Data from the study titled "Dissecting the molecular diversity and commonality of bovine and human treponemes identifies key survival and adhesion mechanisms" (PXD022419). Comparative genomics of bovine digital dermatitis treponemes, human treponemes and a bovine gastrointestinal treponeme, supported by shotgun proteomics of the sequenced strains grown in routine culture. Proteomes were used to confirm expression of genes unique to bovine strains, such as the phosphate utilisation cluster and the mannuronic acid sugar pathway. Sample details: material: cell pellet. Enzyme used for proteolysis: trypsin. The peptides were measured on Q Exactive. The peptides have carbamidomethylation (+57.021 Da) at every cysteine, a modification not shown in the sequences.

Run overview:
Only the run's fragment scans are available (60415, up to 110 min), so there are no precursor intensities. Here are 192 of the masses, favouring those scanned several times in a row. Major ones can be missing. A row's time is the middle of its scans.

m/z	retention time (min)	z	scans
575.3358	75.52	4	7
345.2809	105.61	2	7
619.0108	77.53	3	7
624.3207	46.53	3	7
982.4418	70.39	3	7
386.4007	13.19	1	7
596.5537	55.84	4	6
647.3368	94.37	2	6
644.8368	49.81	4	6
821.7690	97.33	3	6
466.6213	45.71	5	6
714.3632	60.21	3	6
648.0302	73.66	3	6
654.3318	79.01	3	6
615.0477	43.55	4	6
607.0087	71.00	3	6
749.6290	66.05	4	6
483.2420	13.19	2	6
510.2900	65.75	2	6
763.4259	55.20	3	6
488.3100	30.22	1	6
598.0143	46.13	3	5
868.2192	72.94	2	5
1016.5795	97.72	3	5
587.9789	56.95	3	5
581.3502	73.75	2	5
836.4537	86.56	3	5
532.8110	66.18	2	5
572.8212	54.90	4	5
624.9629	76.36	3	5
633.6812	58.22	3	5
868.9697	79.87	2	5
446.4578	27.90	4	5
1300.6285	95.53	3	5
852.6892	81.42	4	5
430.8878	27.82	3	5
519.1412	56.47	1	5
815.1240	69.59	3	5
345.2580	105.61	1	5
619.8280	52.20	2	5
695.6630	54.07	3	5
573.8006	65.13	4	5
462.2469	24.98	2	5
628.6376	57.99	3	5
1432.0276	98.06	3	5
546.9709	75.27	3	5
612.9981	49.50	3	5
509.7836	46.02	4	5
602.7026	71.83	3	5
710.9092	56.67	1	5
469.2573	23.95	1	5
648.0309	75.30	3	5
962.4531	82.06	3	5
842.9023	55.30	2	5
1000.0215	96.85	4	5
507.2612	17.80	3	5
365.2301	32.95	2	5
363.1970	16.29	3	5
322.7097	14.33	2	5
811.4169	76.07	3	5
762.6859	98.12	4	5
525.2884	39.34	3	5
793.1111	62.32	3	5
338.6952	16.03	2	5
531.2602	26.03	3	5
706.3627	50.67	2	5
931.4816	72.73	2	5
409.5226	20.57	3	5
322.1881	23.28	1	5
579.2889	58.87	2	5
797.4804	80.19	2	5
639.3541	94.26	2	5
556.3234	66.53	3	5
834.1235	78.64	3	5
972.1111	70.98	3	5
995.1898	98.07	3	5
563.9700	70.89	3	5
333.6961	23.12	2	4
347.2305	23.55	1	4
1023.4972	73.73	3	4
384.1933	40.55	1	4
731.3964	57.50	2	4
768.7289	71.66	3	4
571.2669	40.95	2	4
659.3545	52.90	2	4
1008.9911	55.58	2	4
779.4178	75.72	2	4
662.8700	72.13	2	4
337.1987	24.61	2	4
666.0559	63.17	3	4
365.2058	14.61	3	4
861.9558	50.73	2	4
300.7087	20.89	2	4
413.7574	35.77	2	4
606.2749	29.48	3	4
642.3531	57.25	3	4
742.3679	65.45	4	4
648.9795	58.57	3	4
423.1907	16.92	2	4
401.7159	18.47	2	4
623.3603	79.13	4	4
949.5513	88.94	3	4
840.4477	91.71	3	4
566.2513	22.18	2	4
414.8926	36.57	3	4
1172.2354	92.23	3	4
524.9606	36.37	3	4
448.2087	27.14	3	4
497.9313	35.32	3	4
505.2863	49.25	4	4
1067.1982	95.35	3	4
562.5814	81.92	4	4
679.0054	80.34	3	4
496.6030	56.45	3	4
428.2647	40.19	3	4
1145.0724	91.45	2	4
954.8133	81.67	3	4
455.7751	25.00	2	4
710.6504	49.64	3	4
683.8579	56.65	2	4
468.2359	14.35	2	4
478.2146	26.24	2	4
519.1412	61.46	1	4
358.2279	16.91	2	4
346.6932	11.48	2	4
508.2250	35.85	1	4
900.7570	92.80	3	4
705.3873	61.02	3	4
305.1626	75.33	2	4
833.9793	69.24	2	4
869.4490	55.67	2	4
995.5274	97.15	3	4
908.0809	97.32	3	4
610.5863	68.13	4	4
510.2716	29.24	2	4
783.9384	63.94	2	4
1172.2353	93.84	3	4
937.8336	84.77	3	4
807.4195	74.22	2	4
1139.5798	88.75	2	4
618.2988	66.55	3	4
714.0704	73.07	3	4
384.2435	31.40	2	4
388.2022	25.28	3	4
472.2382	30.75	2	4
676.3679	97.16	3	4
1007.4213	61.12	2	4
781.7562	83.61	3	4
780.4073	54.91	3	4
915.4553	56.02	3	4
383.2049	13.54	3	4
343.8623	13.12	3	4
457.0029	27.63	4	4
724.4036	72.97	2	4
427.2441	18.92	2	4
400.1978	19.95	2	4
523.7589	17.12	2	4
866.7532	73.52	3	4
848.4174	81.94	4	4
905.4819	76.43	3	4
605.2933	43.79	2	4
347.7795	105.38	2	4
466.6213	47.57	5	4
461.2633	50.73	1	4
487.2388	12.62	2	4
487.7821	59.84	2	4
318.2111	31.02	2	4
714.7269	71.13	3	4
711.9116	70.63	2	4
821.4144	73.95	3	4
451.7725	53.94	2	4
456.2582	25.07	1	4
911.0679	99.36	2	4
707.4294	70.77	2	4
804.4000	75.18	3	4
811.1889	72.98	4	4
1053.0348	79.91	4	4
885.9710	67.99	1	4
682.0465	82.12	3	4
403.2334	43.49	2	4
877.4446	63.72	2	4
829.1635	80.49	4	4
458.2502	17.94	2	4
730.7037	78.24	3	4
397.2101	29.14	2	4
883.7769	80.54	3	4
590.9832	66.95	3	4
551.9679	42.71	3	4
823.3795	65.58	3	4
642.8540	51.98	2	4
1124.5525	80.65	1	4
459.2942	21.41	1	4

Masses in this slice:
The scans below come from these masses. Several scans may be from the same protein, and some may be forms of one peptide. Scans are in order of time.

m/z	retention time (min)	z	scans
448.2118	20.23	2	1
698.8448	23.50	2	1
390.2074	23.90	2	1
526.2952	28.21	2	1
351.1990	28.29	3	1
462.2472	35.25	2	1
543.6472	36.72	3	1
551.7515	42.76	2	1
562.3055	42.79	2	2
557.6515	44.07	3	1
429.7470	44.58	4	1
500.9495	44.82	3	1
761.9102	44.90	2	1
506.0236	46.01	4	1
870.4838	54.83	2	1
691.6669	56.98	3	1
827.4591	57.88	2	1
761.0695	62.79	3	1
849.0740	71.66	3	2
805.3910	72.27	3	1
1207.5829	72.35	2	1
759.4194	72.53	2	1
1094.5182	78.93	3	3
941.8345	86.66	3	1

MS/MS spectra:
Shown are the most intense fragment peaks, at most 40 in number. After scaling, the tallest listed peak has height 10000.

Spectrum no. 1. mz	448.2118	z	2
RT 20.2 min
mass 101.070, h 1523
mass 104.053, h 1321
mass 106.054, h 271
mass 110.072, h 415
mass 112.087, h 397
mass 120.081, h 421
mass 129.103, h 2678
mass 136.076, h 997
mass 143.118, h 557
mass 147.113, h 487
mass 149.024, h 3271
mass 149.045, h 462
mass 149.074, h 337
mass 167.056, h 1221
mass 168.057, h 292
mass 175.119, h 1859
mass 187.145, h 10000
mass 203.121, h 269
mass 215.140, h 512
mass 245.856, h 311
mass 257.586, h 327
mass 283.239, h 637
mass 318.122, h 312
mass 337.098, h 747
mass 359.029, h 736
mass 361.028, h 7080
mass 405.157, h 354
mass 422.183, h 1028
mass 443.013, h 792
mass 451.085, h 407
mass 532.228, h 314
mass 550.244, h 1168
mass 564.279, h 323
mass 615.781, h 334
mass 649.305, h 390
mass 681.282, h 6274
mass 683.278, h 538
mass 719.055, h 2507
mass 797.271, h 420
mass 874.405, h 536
Proposed peptides:
1) TIMQSCR (0.95)
Protein: U32 family peptidase (FUT82_12900, A0AAE6IWZ2, Treponema phagedenis)
Peaks accounted for:
- 101.070: Q immonium
- 104.053: M immonium
- 112.087: R-17 immonium
- 175.119: y1
- 187.145: a2
- 215.140: b2
- 318.122: y2-17
- 405.157: y3-17
- 422.183: y3
- 532.228: y4-18
- 550.244: y4
- 681.282: y5

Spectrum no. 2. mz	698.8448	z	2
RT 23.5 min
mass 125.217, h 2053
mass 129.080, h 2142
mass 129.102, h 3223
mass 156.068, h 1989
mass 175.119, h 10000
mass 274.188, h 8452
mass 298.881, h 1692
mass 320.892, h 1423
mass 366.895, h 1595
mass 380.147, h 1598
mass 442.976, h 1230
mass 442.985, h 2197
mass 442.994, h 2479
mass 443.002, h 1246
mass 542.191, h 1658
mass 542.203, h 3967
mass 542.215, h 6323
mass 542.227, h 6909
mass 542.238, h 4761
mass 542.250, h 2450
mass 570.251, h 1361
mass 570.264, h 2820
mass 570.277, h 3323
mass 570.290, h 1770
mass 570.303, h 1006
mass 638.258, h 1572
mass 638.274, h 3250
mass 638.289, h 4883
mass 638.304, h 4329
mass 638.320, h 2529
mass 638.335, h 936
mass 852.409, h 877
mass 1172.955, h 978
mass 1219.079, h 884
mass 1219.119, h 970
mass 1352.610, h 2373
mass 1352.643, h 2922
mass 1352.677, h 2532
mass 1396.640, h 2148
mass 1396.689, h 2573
Proposed peptides: none found

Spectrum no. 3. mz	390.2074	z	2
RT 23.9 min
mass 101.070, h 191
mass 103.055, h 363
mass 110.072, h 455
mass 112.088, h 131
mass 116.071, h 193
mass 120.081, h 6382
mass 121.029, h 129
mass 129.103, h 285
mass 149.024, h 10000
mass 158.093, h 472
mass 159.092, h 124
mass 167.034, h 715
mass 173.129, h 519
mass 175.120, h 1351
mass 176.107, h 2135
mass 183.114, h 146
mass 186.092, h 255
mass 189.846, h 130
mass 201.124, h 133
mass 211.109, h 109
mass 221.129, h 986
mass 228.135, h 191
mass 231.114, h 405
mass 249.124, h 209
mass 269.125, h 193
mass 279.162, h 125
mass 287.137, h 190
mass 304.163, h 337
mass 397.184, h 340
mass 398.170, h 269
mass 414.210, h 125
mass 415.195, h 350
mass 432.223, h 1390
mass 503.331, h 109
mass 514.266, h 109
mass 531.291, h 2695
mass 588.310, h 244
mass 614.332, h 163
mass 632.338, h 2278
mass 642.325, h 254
Proposed peptides:
1) FTVADAR (0.95)
Protein: Protein-(Glutamine-N5) methyltransferase, release factor-specific (HMPREF9195_01911, A0AA87NKZ4, Treponema medium)
Peaks accounted for:
- 112.088: R-17 immonium
- 120.081: F immonium
- 158.093: y1-17
- 173.129: int(TV-28)
- 175.120: y1
- 183.114: int(TV-18)
- 201.124: int(TV)
- 221.129: a2
- 231.114: b2-18
- 249.124: b2
- 414.210: y4-18
- 415.195: y4-17
- 432.223: y4
- 514.266: y5-17
- 531.291: y5
- 614.332: y6-18
- 632.338: y6

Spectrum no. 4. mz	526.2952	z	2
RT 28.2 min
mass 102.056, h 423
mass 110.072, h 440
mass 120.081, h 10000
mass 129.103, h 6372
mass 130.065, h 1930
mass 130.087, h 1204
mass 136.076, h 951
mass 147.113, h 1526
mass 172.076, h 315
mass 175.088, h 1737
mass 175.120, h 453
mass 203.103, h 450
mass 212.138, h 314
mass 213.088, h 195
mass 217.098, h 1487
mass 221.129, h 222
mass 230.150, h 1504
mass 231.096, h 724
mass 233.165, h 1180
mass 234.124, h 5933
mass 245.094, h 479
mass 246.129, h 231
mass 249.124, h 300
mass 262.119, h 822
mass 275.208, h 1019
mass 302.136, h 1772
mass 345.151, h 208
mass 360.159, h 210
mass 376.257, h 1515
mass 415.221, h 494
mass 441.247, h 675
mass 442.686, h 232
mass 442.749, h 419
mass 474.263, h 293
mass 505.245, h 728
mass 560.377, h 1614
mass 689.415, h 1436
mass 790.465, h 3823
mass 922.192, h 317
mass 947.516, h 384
Proposed peptides:
1) NFTEALTKK (0.99)
Protein: Isochorismatase family protein (FUT82_04275, A0A0B7GSU1, Treponema phagedenis)
Peaks accounted for:
- 102.056: E immonium
- 120.081: F immonium
- 129.103: y1-18
- 130.087: y1-17
- 147.113: y1
- 203.103: int(TE-28)
- 212.138: int(TK-18)
- 213.088: int(TE-18)
- 221.129: int(FT-28)
- 230.150: int(TK)
- 231.096: int(TE)
- 234.124: a2
- 245.094: b2-17
- 249.124: int(FT)
- 262.119: b2
- 275.208: y2
- 302.136: int(TEA)
- 345.151: b3-18
- 376.257: y3
- 415.221: int(TEAL)
- 560.377: y5
- 689.415: y6
- 790.465: y7

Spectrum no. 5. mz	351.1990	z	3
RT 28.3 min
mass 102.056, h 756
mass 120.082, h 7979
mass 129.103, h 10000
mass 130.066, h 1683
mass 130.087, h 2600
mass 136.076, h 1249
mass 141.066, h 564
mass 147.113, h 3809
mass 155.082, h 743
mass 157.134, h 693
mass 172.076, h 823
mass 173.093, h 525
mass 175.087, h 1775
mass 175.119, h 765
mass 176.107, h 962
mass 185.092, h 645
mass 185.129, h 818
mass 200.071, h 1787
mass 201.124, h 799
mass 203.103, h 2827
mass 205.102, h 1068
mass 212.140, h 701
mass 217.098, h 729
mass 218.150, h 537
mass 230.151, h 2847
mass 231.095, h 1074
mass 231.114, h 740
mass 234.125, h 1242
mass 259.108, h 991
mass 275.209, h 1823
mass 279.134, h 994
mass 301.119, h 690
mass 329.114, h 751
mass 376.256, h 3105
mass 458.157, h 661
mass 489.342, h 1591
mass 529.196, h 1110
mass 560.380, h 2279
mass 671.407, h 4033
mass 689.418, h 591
Same neutral mass as scan 4, in a different charge state and at about the same time. Recurring here: that scan's y1, y2, y3, y5 and y6.
Proposed peptides:
1) NFTEALTKK (0.99)
Protein: Isochorismatase family protein (FUT82_04275, A0A0B7GSU1, Treponema phagedenis)
Peaks accounted for:
- 102.056: E immonium
- 120.082: F immonium
- 129.103: y1-18
- 130.087: y1-17
- 147.113: y1
- 157.134: int(AL-28)
- 185.129: int(AL)
- 212.140: int(TK-18)
- 230.151: int(TK)
- 234.125: a2
- 275.209: y2
- 376.256: y3
- 489.342: y4
- 560.380: y5
- 671.407: y6-18
- 689.418: y6

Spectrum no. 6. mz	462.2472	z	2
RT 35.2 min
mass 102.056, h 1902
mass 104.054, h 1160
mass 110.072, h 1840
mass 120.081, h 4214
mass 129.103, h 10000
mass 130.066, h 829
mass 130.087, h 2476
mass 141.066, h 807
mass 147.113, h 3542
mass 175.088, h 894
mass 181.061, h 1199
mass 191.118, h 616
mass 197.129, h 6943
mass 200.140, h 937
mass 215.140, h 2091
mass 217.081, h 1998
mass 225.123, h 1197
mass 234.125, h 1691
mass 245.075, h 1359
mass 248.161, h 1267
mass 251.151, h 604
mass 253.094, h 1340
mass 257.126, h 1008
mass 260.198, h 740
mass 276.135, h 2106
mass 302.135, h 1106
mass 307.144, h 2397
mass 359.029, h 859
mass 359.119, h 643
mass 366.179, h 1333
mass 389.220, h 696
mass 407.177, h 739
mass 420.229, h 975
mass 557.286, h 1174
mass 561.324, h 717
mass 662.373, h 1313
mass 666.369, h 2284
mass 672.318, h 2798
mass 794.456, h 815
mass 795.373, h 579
Compared with scan 5, this peptide measures about 128.10 Da lighter. Shared peaks include that scan's y1. Moved by the same mass: that scan's y3 to 248.161 (y2 here), y6 to 561.324 (y5 here).
Proposed peptides:
1) NFTEALTK (0.95)
Protein: Isochorismatase family protein (FUT82_04275, A0A0B7GSU1, Treponema phagedenis)
Peaks accounted for:
- 102.056: E immonium
- 120.081: F immonium
- 129.103: y1-18
- 130.087: y1-17
- 147.113: y1
- 234.125: a2
- 248.161: y2
- 302.135: int(TEA)
- 561.324: y5
- 662.373: y6

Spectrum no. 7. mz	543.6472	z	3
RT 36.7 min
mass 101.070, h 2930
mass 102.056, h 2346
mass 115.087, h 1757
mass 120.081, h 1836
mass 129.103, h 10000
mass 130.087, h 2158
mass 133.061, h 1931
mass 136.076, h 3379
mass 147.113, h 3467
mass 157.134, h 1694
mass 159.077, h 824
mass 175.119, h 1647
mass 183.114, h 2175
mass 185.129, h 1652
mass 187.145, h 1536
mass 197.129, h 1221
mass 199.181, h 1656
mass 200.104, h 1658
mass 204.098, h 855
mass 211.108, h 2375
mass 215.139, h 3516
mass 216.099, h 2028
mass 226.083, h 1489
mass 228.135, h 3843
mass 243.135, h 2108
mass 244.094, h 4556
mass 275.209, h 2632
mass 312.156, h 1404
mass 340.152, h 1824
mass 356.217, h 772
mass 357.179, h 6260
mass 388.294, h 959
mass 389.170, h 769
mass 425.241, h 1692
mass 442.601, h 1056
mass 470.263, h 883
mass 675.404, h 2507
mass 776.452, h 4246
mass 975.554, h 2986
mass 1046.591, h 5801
Proposed peptides:
1) INELIAAQTGTEIKK (0.99)
Protein: ATP-dependent Clp protease proteolytic subunit (clpP, A0A0B7GZ26, Treponema phagedenis)
Peaks accounted for:
- 101.070: Q immonium
- 102.056: E immonium
- 129.103: y1-18
- 130.087: y1-17
- 147.113: y1
- 157.134: int(IA-28)
- 159.077: int(TG)
- 185.129: int(IA)
- 200.104: int(AQ)
- 211.108: b2-17
- 215.139: int(EL-28)
- 216.099: int(NE-28)
- 226.083: int(NE-18)
- 228.135: b2
- 243.135: int(EL)
- 244.094: int(NE)
- 275.209: y2
- 340.152: b3-17
- 356.217: int(ELI)
- 357.179: b3
- 388.294: y3
- 389.170: int(TGTE)
- 470.263: b4
- 675.404: y6
- 776.452: y7
- 975.554: y9
- 1046.591: y10

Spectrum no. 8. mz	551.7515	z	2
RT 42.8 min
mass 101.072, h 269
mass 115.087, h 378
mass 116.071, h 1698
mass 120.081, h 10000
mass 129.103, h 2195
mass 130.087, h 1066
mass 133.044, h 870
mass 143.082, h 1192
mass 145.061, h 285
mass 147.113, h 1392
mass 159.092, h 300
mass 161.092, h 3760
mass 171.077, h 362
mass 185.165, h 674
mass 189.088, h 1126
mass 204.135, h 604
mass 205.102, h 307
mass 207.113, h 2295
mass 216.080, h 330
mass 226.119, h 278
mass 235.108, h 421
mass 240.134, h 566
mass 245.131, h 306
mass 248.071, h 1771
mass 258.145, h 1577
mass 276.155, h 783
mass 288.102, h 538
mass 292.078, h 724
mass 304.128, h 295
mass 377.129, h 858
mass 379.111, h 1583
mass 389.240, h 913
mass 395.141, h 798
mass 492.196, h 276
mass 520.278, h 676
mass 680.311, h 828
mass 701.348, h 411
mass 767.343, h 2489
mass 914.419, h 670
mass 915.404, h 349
Proposed peptides:
1) TSFSCMLEK (0.99)
Protein: Isochorismatase family protein (FUT82_04275, A0A0B7GSU1, Treponema phagedenis)
Peaks accounted for:
- 120.081: F immonium
- 129.103: y1-18
- 130.087: y1-17
- 133.044: C(cam) immonium
- 147.113: y1
- 161.092: a2
- 171.077: b2-18
- 189.088: b2
- 207.113: int(SF-28)
- 235.108: int(SF)
- 245.131: int(ML)
- 248.071: int(SC)
- 258.145: y2-18
- 276.155: y2
- 292.078: int(CM)
- 377.129: int(FSC-18)
- 379.111: int(SCM)
- 389.240: y3
- 395.141: int(FSC)
- 492.196: int(SCML)
- 520.278: y4
- 680.311: y5
- 767.343: y6
- 914.419: y7

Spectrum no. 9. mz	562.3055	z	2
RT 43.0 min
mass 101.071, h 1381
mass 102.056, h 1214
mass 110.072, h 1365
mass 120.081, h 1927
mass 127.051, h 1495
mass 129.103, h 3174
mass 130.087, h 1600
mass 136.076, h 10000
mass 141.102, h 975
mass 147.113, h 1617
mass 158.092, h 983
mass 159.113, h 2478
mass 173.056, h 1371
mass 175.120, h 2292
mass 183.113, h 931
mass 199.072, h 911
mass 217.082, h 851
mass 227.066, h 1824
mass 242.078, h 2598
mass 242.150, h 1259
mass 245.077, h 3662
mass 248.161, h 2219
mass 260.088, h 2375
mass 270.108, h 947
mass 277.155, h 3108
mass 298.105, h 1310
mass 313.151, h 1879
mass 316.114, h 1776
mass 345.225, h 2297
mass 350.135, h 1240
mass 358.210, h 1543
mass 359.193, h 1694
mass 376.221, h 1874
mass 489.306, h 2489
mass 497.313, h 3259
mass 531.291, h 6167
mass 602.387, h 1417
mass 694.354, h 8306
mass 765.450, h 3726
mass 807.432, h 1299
Proposed peptides:
1) GDSVYLLQTK (0.99)
Protein: U32 family peptidase (FUT82_12900, A0AAE6IWZ2, Treponema phagedenis)
Peaks accounted for:
- 101.071: Q immonium
- 129.103: y1-18
- 130.087: y1-17
- 136.076: Y immonium
- 147.113: y1
- 173.056: b2
- 242.078: b3-18
- 248.161: y2
- 260.088: b3
- 358.210: y3-18
- 359.193: y3-17
- 376.221: y3
- 489.306: y4
- 602.387: y5
- 765.450: y6
Probably co-isolated: EDALYGEIGR (2+, m/z 561.78): y1 175.120, b2 245.077, b3 316.114, y3 345.225, y5 531.291, y6 694.354

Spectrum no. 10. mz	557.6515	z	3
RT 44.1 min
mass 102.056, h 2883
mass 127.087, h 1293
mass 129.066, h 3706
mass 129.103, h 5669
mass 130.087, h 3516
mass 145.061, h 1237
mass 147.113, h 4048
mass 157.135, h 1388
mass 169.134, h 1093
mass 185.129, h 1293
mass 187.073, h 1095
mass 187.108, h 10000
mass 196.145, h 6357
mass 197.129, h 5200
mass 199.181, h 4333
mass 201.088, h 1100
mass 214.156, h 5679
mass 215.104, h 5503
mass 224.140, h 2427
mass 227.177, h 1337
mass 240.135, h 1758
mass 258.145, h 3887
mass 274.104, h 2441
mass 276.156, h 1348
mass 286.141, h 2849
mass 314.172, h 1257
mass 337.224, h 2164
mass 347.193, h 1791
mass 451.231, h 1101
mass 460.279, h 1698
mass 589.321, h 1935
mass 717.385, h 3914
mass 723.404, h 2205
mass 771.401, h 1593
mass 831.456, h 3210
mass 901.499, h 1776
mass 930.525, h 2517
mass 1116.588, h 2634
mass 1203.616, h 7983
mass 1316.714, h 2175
Proposed peptides:
1) QILLSGEVNKELAEK (0.90)
2) QIILSGEVNKELAEK (0.10)
The I/L forms fit the peaks equally well.
Protein: ATP-dependent Clp protease proteolytic subunit (clpP, A0A0B7GZ26, Treponema phagedenis)
Peaks accounted for under the best match:
- 102.056: E immonium
- 129.103: y1-18
- 130.087: y1-17
- 145.061: int(SG)
- 147.113: y1
- 157.135: int(LA-28)
- 185.129: int(LA)
- 187.073: int(GE)
- 199.181: int(IL-28)
- 201.088: int(AE)
- 214.156: a2
- 224.140: b2-18
- 227.177: int(IL)
- 258.145: y2-18
- 274.104: int(SGE)
- 276.156: y2
- 286.141: int(GEV)
- 314.172: int(ELA)
- 337.224: b3-18
- 347.193: y3
- 460.279: y4
- 589.321: y5
- 723.404: b7-18
- 831.456: y7
- 930.525: y8
- 1116.588: y10
- 1203.616: y11
- 1316.714: y12

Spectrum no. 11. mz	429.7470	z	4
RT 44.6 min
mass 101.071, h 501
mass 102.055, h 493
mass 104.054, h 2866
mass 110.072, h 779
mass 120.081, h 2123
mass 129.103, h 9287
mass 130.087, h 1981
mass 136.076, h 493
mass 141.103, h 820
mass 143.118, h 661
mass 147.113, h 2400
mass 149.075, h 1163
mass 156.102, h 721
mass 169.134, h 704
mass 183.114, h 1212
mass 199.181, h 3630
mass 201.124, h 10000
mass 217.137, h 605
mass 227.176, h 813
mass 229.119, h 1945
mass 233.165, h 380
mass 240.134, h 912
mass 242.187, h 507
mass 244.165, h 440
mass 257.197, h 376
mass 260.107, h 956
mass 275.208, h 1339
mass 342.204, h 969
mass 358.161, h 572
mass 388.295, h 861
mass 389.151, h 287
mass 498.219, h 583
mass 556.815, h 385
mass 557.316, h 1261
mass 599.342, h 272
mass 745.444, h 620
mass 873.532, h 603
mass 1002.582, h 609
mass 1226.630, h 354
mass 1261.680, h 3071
Proposed peptides:
1) LLDIMQEKEEVLKK (0.99)
Protein: Isochorismatase family protein (FUT82_04275, A0A0B7GSU1, Treponema phagedenis)
Peaks accounted for:
- 101.071: Q immonium
- 102.055: E immonium
- 104.054: M immonium
- 129.103: y1-18
- 130.087: y1-17
- 147.113: y1
- 199.181: a2
- 227.176: b2
- 257.197: y2-18
- 275.208: y2
- 342.204: b3
- 358.161: int(EEV)
- 388.295: y3
- 389.151: int(MQE)
- 556.815: y9-18(2+)
- 557.316: y9-17(2+)
- 745.444: y6
- 873.532: y7
- 1002.582: y8
- 1261.680: y10

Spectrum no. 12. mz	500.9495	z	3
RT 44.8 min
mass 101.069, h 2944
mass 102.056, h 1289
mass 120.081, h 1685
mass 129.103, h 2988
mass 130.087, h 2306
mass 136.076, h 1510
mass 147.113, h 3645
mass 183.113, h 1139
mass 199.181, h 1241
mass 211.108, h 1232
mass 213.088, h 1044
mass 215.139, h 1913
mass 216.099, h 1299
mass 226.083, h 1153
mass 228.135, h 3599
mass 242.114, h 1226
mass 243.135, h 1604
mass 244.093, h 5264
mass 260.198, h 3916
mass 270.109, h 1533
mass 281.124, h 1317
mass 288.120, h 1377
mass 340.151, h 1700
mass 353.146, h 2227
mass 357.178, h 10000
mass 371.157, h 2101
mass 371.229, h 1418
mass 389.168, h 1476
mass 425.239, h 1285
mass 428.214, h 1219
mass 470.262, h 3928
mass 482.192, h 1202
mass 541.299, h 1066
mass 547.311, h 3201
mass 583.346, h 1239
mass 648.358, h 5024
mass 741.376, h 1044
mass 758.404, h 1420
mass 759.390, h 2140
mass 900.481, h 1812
Compared with scan 7, this peptide measures about 128.09 Da lighter. Recurring here: scan 7's b2, b3, b4 and y1. Shifted by that mass: that scan's y3 to 260.198 (y2 here), y6 to 547.311 (y5 here), y7 to 648.358 (y6 here).
Proposed peptides:
1) INELIAAQTGTEIK (0.99)
Protein: ATP-dependent Clp protease proteolytic subunit (clpP, A0A0B7GZ26, Treponema phagedenis)
Peaks accounted for:
- 102.056: E immonium
- 129.103: y1-18
- 130.087: y1-17
- 147.113: y1
- 211.108: b2-17
- 215.139: int(EL-28)
- 216.099: int(NE-28)
- 226.083: int(NE-18)
- 228.135: b2
- 243.135: int(EL)
- 244.093: int(NE)
- 260.198: y2
- 270.109: int(GTE-18)
- 288.120: int(GTE)
- 340.151: b3-17
- 357.178: b3
- 371.229: y3-18
- 389.168: int(TGTE)
- 425.239: y12(3+)
- 470.262: b4
- 547.311: y5
- 583.346: b5
- 648.358: y6
- 758.404: y7-18
- 759.390: y7-17
- 900.481: y9-18

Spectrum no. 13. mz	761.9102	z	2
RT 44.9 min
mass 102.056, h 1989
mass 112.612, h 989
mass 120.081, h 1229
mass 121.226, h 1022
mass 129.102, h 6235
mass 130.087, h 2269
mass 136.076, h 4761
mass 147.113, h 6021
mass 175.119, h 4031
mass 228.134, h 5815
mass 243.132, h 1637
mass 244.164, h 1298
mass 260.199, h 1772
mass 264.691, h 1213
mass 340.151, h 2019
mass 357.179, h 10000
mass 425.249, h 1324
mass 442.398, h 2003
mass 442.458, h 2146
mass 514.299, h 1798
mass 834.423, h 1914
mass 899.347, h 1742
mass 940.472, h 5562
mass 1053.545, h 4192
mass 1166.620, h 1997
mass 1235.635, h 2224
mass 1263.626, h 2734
Proposed peptides:
1) INELIAAQTGTEIK + a sodium ion in place of a proton (+21.982 Da) (site open) (0.40)
Protein: ATP-dependent Clp protease proteolytic subunit (clpP, A0A0B7GZ26, Treponema phagedenis), if the peptide is right
Peaks accounted for:
- 102.056: E immonium
- 129.102: y1-18
- 130.087: y1-17
- 147.113: y1
- 228.134: b2
- 243.132: int(EL)
- 260.199: y2
- 340.151: b3-17
- 357.179: b3
- 940.472: y9
- 1053.545: y10
- 1166.620: y11
- 1263.626: b12

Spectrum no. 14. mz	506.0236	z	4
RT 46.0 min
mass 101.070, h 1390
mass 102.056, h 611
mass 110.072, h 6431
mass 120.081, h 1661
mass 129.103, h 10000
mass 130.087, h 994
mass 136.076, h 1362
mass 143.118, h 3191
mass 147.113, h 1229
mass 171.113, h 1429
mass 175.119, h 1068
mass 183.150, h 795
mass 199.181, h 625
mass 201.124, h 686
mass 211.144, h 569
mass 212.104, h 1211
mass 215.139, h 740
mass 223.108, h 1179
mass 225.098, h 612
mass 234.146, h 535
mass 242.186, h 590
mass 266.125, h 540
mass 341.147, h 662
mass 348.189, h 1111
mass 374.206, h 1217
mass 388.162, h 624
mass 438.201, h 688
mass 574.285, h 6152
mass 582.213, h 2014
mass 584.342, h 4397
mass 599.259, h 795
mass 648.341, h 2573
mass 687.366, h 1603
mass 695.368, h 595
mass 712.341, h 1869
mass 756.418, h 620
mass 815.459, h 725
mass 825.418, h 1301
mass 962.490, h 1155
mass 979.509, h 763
Proposed peptides:
1) LGLPNSHYLIHQPLSGM[Oxidation]K (0.60)
Protein: ATP-dependent Clp protease proteolytic subunit (clpP, A0A0B7GZ26, Treponema phagedenis), if the peptide is right
Peaks accounted for:
- 101.070: Q immonium
- 110.072: H immonium
- 129.103: y1-18
- 130.087: y1-17
- 136.076: Y immonium
- 143.118: a2
- 147.113: y1
- 171.113: b2
- 374.206: y4-64
- 388.162: int(SHY)
- 438.201: y4
- 584.342: y6-64
- 599.259: int(PNSHY)
- 648.341: y6
- 687.366: b12(2+)
- 712.341: int(PNSHYL)

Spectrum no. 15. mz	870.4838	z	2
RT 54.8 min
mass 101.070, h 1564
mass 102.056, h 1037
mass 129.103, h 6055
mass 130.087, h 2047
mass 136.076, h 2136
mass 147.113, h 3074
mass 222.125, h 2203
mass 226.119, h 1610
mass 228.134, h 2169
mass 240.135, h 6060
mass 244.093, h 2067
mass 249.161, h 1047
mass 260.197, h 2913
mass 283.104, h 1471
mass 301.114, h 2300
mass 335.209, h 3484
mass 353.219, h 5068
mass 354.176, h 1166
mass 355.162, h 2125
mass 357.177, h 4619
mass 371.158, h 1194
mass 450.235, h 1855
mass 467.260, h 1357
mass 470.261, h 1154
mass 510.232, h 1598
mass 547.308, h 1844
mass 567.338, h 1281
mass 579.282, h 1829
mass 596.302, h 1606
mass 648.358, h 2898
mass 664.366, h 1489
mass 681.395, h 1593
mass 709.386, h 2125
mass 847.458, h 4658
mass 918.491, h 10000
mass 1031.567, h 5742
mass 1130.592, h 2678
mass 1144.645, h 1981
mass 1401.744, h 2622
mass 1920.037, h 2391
Relative to scan 12, this peptide measures about 239.13 Da heavier. The peaks in common include scan 12's y1, y2, y5 and y6. Shifted by that mass: scan 12's b2 to 467.260 (b4 here), b3 to 596.302 (b5 here), b4 to 709.386 (b6 here).
Proposed peptides:
1) [Gln->pyro-Glu]-QKINELIAAQTGTEIK (0.99)
Protein: ATP-dependent Clp protease proteolytic subunit (clpP, A0A0B7GZ26, Treponema phagedenis)
Peaks accounted for:
- 101.070: Q immonium
- 102.056: E immonium
- 129.103: y1-18
- 130.087: y1-17
- 147.113: y1
- 222.125: b2-18
- 228.134: int(IN)
- 240.135: b2
- 244.093: int(NE)
- 260.197: y2
- 335.209: b3-18
- 353.219: b3
- 357.177: int(INE)
- 450.235: b4-17
- 467.260: b4
- 470.261: int(INEL)
- 547.308: y5
- 579.282: b5-17
- 596.302: b5
- 648.358: y6
- 681.395: a6
- 709.386: b6
- 847.458: y8
- 918.491: y9
- 1031.567: y10
- 1144.645: y11
Probably co-isolated: QGDVQPPPQM[Oxidation]ITGIGTEYIHGVVR (3+, m/z 870.11): b3 301.114, y5 567.338, y10 1130.592, y13 1401.744

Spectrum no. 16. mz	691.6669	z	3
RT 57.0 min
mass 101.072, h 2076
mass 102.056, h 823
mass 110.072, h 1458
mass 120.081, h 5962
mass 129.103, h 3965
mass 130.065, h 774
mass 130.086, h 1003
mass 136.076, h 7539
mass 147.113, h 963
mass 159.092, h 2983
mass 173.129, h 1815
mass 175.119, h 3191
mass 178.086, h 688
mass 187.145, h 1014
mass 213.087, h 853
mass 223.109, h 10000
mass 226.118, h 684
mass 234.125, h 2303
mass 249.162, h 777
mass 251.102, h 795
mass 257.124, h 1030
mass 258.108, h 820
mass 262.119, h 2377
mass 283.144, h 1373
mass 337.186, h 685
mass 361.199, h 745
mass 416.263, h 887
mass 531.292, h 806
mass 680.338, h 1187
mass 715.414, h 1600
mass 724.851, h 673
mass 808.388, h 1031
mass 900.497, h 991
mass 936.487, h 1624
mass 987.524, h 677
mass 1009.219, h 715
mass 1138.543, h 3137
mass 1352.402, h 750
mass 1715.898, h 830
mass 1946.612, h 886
Proposed peptides:
1) SYNFLYFSDKQEQTFR (0.90)
Protein: U32 family peptidase (FUT82_12900, A0AAE6IWZ2, Treponema phagedenis)
Peaks accounted for:
- 101.072: Q immonium
- 102.056: E immonium
- 120.081: F immonium
- 136.076: Y immonium
- 175.119: y1
- 223.109: a2
- 234.125: int(NF-28)
- 251.102: b2
- 258.108: int(QE)
- 262.119: int(NF)
- 680.338: y5
- 724.851: y11(2+)
- 808.388: y6
- 936.487: y7
- 1138.543: y9

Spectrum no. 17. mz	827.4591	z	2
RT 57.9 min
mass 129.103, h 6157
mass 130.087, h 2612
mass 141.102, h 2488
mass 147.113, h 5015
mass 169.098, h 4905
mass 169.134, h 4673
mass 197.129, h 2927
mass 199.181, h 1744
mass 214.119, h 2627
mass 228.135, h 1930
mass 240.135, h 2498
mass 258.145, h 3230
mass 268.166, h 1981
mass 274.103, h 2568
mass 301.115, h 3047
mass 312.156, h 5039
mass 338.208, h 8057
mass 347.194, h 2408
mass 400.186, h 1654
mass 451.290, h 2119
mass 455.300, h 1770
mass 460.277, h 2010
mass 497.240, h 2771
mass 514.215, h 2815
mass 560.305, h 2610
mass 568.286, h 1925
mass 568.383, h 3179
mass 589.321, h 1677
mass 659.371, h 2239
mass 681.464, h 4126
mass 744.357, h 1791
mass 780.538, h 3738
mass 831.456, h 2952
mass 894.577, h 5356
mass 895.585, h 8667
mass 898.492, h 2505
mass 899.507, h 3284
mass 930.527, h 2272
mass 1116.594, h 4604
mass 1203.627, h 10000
Relative to scan 10, the neutral mass is about 17.03 Da lighter. Shared peaks include scan 10's y1, y3, y4, y5, y7, y8, y10 and y11.
Proposed peptides:
1) [Gln->pyro-Glu]-QILLSGEVNKELAEK (0.90)
2) [Gln->pyro-Glu]-QIILSGEVNKELAEK (0.10)
The I/L forms fit the peaks equally well.
Protein: ATP-dependent Clp protease proteolytic subunit (clpP, A0A0B7GZ26, Treponema phagedenis)
Peaks accounted for under the best match:
- 129.103: y1-18
- 130.087: y1-17
- 147.113: y1
- 197.129: a2
- 258.145: y2-18
- 274.103: int(SGE)
- 338.208: b3
- 347.194: y3
- 400.186: int(GEVN)
- 451.290: b4
- 460.277: y4
- 589.321: y5
- 831.456: y7
- 930.527: y8
- 1116.594: y10
- 1203.627: y11

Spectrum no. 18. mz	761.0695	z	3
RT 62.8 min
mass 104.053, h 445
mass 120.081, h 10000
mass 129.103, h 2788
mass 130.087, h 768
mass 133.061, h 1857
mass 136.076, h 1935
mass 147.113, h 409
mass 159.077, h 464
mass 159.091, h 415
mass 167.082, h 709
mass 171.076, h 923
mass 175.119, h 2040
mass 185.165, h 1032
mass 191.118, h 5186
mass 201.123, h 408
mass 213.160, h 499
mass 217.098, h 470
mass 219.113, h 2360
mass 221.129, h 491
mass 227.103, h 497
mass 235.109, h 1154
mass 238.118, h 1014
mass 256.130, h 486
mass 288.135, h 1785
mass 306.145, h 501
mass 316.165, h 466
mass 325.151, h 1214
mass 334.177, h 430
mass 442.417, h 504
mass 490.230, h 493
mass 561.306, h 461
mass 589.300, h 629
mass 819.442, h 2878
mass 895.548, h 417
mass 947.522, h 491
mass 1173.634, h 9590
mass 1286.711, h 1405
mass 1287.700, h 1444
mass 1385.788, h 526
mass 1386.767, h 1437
Proposed peptides:
1) AFSTPSASFVLPEKPFAITDR (0.90)
Protein: U32 family peptidase (FUT82_12900, A0AAE6IWZ2, Treponema phagedenis)
Peaks accounted for:
- 120.081: F immonium
- 159.077: int(SA)
- 175.119: y1
- 185.165: int(VL-28)
- 191.118: a2
- 213.160: int(VL)
- 217.098: int(FS-18)
- 219.113: b2
- 227.103: int(PE)
- 235.109: int(FS)
- 238.118: int(PSA-18)
- 256.130: int(PSA)
- 288.135: b3-18
- 306.145: b3
- 316.165: int(PFA)
- 334.177: int(SFV)
- 490.230: int(PSASF)
- 589.300: int(PSASFV)
- 819.442: y7
- 947.522: y8
- 1173.634: y10
- 1286.711: y11
- 1385.788: y12

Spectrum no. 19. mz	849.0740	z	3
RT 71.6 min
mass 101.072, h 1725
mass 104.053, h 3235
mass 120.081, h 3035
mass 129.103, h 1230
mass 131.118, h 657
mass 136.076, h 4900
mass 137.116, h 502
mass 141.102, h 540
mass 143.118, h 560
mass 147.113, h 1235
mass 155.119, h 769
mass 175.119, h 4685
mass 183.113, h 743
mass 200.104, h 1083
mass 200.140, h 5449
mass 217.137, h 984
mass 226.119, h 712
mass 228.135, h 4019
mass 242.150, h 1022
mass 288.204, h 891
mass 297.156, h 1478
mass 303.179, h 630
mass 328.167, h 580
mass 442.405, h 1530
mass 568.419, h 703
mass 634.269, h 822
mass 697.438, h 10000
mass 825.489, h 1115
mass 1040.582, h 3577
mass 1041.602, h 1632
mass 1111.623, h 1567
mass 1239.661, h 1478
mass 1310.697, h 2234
Proposed peptides: unidentified

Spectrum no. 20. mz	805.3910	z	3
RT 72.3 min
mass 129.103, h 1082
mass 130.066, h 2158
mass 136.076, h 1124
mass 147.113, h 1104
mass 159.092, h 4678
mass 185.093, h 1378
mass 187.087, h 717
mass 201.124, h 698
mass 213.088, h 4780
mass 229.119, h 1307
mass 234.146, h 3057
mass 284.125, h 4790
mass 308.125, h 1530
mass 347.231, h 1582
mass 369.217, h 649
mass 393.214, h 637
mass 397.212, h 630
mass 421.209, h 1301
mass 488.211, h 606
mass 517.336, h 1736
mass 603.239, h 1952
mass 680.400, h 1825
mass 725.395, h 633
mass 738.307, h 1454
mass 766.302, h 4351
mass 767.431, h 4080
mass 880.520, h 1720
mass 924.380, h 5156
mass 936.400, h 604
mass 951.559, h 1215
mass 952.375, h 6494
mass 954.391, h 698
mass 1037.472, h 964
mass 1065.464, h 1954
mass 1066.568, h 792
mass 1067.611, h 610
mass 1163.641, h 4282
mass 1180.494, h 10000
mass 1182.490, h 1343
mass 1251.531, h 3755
Proposed peptides:
1) DTDRDYWLDAPDALSYGLISK (0.99)
Protein: ATP-dependent Clp protease proteolytic subunit (clpP, A0A0B7GZ26, Treponema phagedenis)
Peaks accounted for:
- 129.103: y1-18
- 136.076: Y immonium
- 147.113: y1
- 159.092: W immonium
- 185.093: int(PD-28)
- 201.124: int(LS)
- 213.088: int(PD)
- 229.119: int(LD)
- 234.146: y2
- 284.125: int(DAP)
- 308.125: int(SYG)
- 347.231: y3
- 397.212: int(LDAP)
- 421.209: int(LSYG)
- 488.211: b4
- 517.336: y5
- 603.239: b5
- 680.400: y6
- 738.307: a6
- 766.302: b6
- 767.431: y7
- 880.520: y8
- 951.559: y9
- 952.375: b7
- 1037.472: a8
- 1065.464: b8
- 1163.641: y11
- 1180.494: b9
- 1251.531: b10

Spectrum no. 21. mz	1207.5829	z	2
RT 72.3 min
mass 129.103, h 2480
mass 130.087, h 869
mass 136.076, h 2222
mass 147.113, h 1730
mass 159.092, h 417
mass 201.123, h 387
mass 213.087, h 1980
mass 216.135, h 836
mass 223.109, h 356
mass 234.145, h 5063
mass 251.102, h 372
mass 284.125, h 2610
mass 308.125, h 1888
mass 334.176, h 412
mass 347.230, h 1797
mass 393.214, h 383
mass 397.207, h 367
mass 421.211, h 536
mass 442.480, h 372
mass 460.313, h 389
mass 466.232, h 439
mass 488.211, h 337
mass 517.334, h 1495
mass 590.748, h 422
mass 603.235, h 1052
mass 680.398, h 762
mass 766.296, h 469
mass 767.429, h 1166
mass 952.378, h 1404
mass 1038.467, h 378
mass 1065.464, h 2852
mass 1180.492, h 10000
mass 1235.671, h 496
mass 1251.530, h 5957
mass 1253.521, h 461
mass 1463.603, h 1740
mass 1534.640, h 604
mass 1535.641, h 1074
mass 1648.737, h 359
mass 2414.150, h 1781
The same neutral mass as scan 20, at another charge and at about the same time. Recurring here: that scan's b9, b10, y1, y2, y3, y5, y6 and y7.
Proposed peptides:
1) DTDRDYWLDAPDALSYGLISK (0.99)
Protein: ATP-dependent Clp protease proteolytic subunit (clpP, A0A0B7GZ26, Treponema phagedenis)
Peaks accounted for:
- 129.103: y1-18
- 130.087: y1-17
- 136.076: Y immonium
- 147.113: y1
- 159.092: W immonium
- 201.123: int(LS)
- 213.087: int(PD)
- 216.135: y2-18
- 223.109: int(SY-28)
- 234.145: y2
- 251.102: int(SY)
- 284.125: int(DAP)
- 308.125: int(SYG)
- 334.176: int(YGL)
- 347.230: y3
- 397.207: int(LDAP)
- 421.211: int(LSYG)
- 460.313: y4
- 488.211: b4
- 517.334: y5
- 603.235: b5
- 680.398: y6
- 766.296: b6
- 767.429: y7
- 952.378: b7
- 1065.464: b8
- 1180.492: b9
- 1251.530: b10
- 1463.603: b12
- 1534.640: b13
- 1535.641: b13 13C
- 2414.150: precursor

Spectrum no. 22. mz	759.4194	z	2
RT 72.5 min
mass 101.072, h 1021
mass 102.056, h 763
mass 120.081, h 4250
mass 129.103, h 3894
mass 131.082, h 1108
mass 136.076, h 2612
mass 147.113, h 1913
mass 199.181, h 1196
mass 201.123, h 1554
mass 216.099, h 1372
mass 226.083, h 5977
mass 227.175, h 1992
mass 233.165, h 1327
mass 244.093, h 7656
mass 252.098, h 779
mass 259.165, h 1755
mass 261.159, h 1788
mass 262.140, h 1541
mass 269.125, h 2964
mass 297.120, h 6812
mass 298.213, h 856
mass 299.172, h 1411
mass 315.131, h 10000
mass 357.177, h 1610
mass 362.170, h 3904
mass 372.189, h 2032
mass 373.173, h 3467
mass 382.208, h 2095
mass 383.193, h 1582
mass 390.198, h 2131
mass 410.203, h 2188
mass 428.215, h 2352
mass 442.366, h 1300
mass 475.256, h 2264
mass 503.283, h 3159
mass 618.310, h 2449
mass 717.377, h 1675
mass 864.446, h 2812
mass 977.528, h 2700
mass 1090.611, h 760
Proposed peptides:
1) ENALILFVDIQDK (0.99)
Protein: Isochorismatase family protein (FUT82_04275, A0A0B7GSU1, Treponema phagedenis)
Peaks accounted for:
- 101.072: Q immonium
- 102.056: a1
- 120.081: F immonium
- 129.103: y1-18
- 147.113: y1
- 199.181: int(LI-28)
- 216.099: a2
- 226.083: b2-18
- 227.175: int(LI)
- 233.165: int(LF-28)
- 244.093: b2
- 261.159: int(LF)
- 262.140: y2
- 297.120: b3-18
- 298.213: int(ALI)
- 299.172: int(NAL)
- 315.131: b3
- 357.177: int(DIQ)
- 362.170: int(FVD)
- 372.189: y3-18
- 373.173: y3-17
- 390.198: y3
- 410.203: b4-18
- 428.215: b4
- 475.256: int(LFVD)
- 503.283: y4
- 618.310: y5
- 717.377: y6
- 864.446: y7
- 977.528: y8
- 1090.611: y9

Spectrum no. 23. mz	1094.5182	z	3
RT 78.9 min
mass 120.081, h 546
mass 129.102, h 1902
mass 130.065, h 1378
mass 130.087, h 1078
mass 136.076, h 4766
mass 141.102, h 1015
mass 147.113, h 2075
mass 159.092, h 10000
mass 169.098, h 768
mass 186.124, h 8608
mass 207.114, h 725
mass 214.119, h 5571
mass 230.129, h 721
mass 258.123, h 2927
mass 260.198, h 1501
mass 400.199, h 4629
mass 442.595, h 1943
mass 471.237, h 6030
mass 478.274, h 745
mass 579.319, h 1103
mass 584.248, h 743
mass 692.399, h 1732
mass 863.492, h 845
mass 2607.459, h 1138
Proposed peptides: not identified

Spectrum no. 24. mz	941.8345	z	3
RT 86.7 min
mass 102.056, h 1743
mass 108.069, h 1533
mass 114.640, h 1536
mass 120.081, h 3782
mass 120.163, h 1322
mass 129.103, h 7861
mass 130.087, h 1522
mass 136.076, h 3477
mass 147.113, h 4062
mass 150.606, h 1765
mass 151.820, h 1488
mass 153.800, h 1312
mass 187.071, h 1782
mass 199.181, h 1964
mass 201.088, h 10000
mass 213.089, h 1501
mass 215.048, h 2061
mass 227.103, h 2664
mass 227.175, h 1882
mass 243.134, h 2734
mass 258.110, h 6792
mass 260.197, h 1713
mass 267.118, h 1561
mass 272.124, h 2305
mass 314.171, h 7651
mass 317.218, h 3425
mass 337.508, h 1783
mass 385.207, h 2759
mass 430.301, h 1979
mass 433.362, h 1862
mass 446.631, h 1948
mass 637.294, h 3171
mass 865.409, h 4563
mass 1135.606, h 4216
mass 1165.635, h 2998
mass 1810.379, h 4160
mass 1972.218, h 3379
Proposed peptides:
1) AELLAPAGNPEALDAAIAEGADAVYLGLK (0.90)
Protein: U32 family peptidase (FUT82_12900, A0AAE6IWZ2, Treponema phagedenis)
Peaks accounted for:
- 102.056: E immonium
- 129.103: y1-18
- 130.087: y1-17
- 136.076: Y immonium
- 147.113: y1
- 201.088: b2
- 258.110: int(DAA)
- 260.197: y2
- 314.171: b3
- 317.218: y3
- 385.207: int(AIAE)
- 430.301: y4
- 1135.606: y11

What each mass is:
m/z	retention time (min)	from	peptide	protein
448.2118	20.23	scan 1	TIMQSCR	U32 family peptidase (A0AAE6IWZ2)
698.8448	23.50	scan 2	unassigned	-
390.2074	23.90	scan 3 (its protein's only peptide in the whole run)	FTVADAR	Protein-(Glutamine-N5) methyltransferase, release factor-specific (A0AA87NKZ4) (rests on one peptide)
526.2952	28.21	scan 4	NFTEALTKK	Isochorismatase family protein (A0A0B7GSU1)
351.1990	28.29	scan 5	NFTEALTKK	Isochorismatase family protein (A0A0B7GSU1)
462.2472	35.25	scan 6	NFTEALTK	Isochorismatase family protein (A0A0B7GSU1)
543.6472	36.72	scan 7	INELIAAQTGTEIKK	clpP
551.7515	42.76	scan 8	TSFSCMLEK	Isochorismatase family protein (A0A0B7GSU1)
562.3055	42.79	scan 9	GDSVYLLQTK	U32 family peptidase (A0AAE6IWZ2)
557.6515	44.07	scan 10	QILLSGEVNKELAEK	clpP
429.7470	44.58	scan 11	LLDIMQEKEEVLKK	Isochorismatase family protein (A0A0B7GSU1)
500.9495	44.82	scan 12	INELIAAQTGTEIK	clpP
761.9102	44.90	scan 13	INELIAAQTGTEIK + a sodium ion in place of a proton (+21.982 Da) (site open) (only a guess)	clpP, if the peptide is right
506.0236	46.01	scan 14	LGLPNSHYLIHQPLSGM[Oxidation]K (uncertain)	clpP, if the peptide is right
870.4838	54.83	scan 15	[Gln->pyro-Glu]-QKINELIAAQTGTEIK	clpP
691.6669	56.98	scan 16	SYNFLYFSDKQEQTFR	U32 family peptidase (A0AAE6IWZ2)
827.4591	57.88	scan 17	[Gln->pyro-Glu]-QILLSGEVNKELAEK	clpP
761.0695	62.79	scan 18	AFSTPSASFVLPEKPFAITDR	U32 family peptidase (A0AAE6IWZ2)
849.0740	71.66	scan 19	unassigned	-
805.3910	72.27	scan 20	DTDRDYWLDAPDALSYGLISK	clpP
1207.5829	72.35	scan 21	DTDRDYWLDAPDALSYGLISK	clpP
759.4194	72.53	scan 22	ENALILFVDIQDK	Isochorismatase family protein (A0A0B7GSU1)
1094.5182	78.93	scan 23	unassigned	-
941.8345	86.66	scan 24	AELLAPAGNPEALDAAIAEGADAVYLGLK	U32 family peptidase (A0AAE6IWZ2)

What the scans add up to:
- Scans 1, 9, 16, 18 and 24: 5 peptides of U32 family peptidase (FUT82_12900, A0AAE6IWZ2, Treponema phagedenis). These scans cover residues 2-30, 386-395, 638-674 and 702-708 of its 783 residues.
- Scans 4, 5, 6, 8, 11 and 22: 5 peptides of Isochorismatase family protein (FUT82_04275, A0A0B7GSU1, Treponema phagedenis). These scans cover residues 9-35 and 79-96 of its 182 residues.
- Scans 7, 10, 12, 15, 17, 20 and 21: 5 peptides of ATP-dependent Clp protease proteolytic subunit (clpP, A0A0B7GZ26, Treponema phagedenis). These scans cover residues 27-41, 146-162 and 166-186 of its 197 residues. Scans 13 and 14 may belong here too.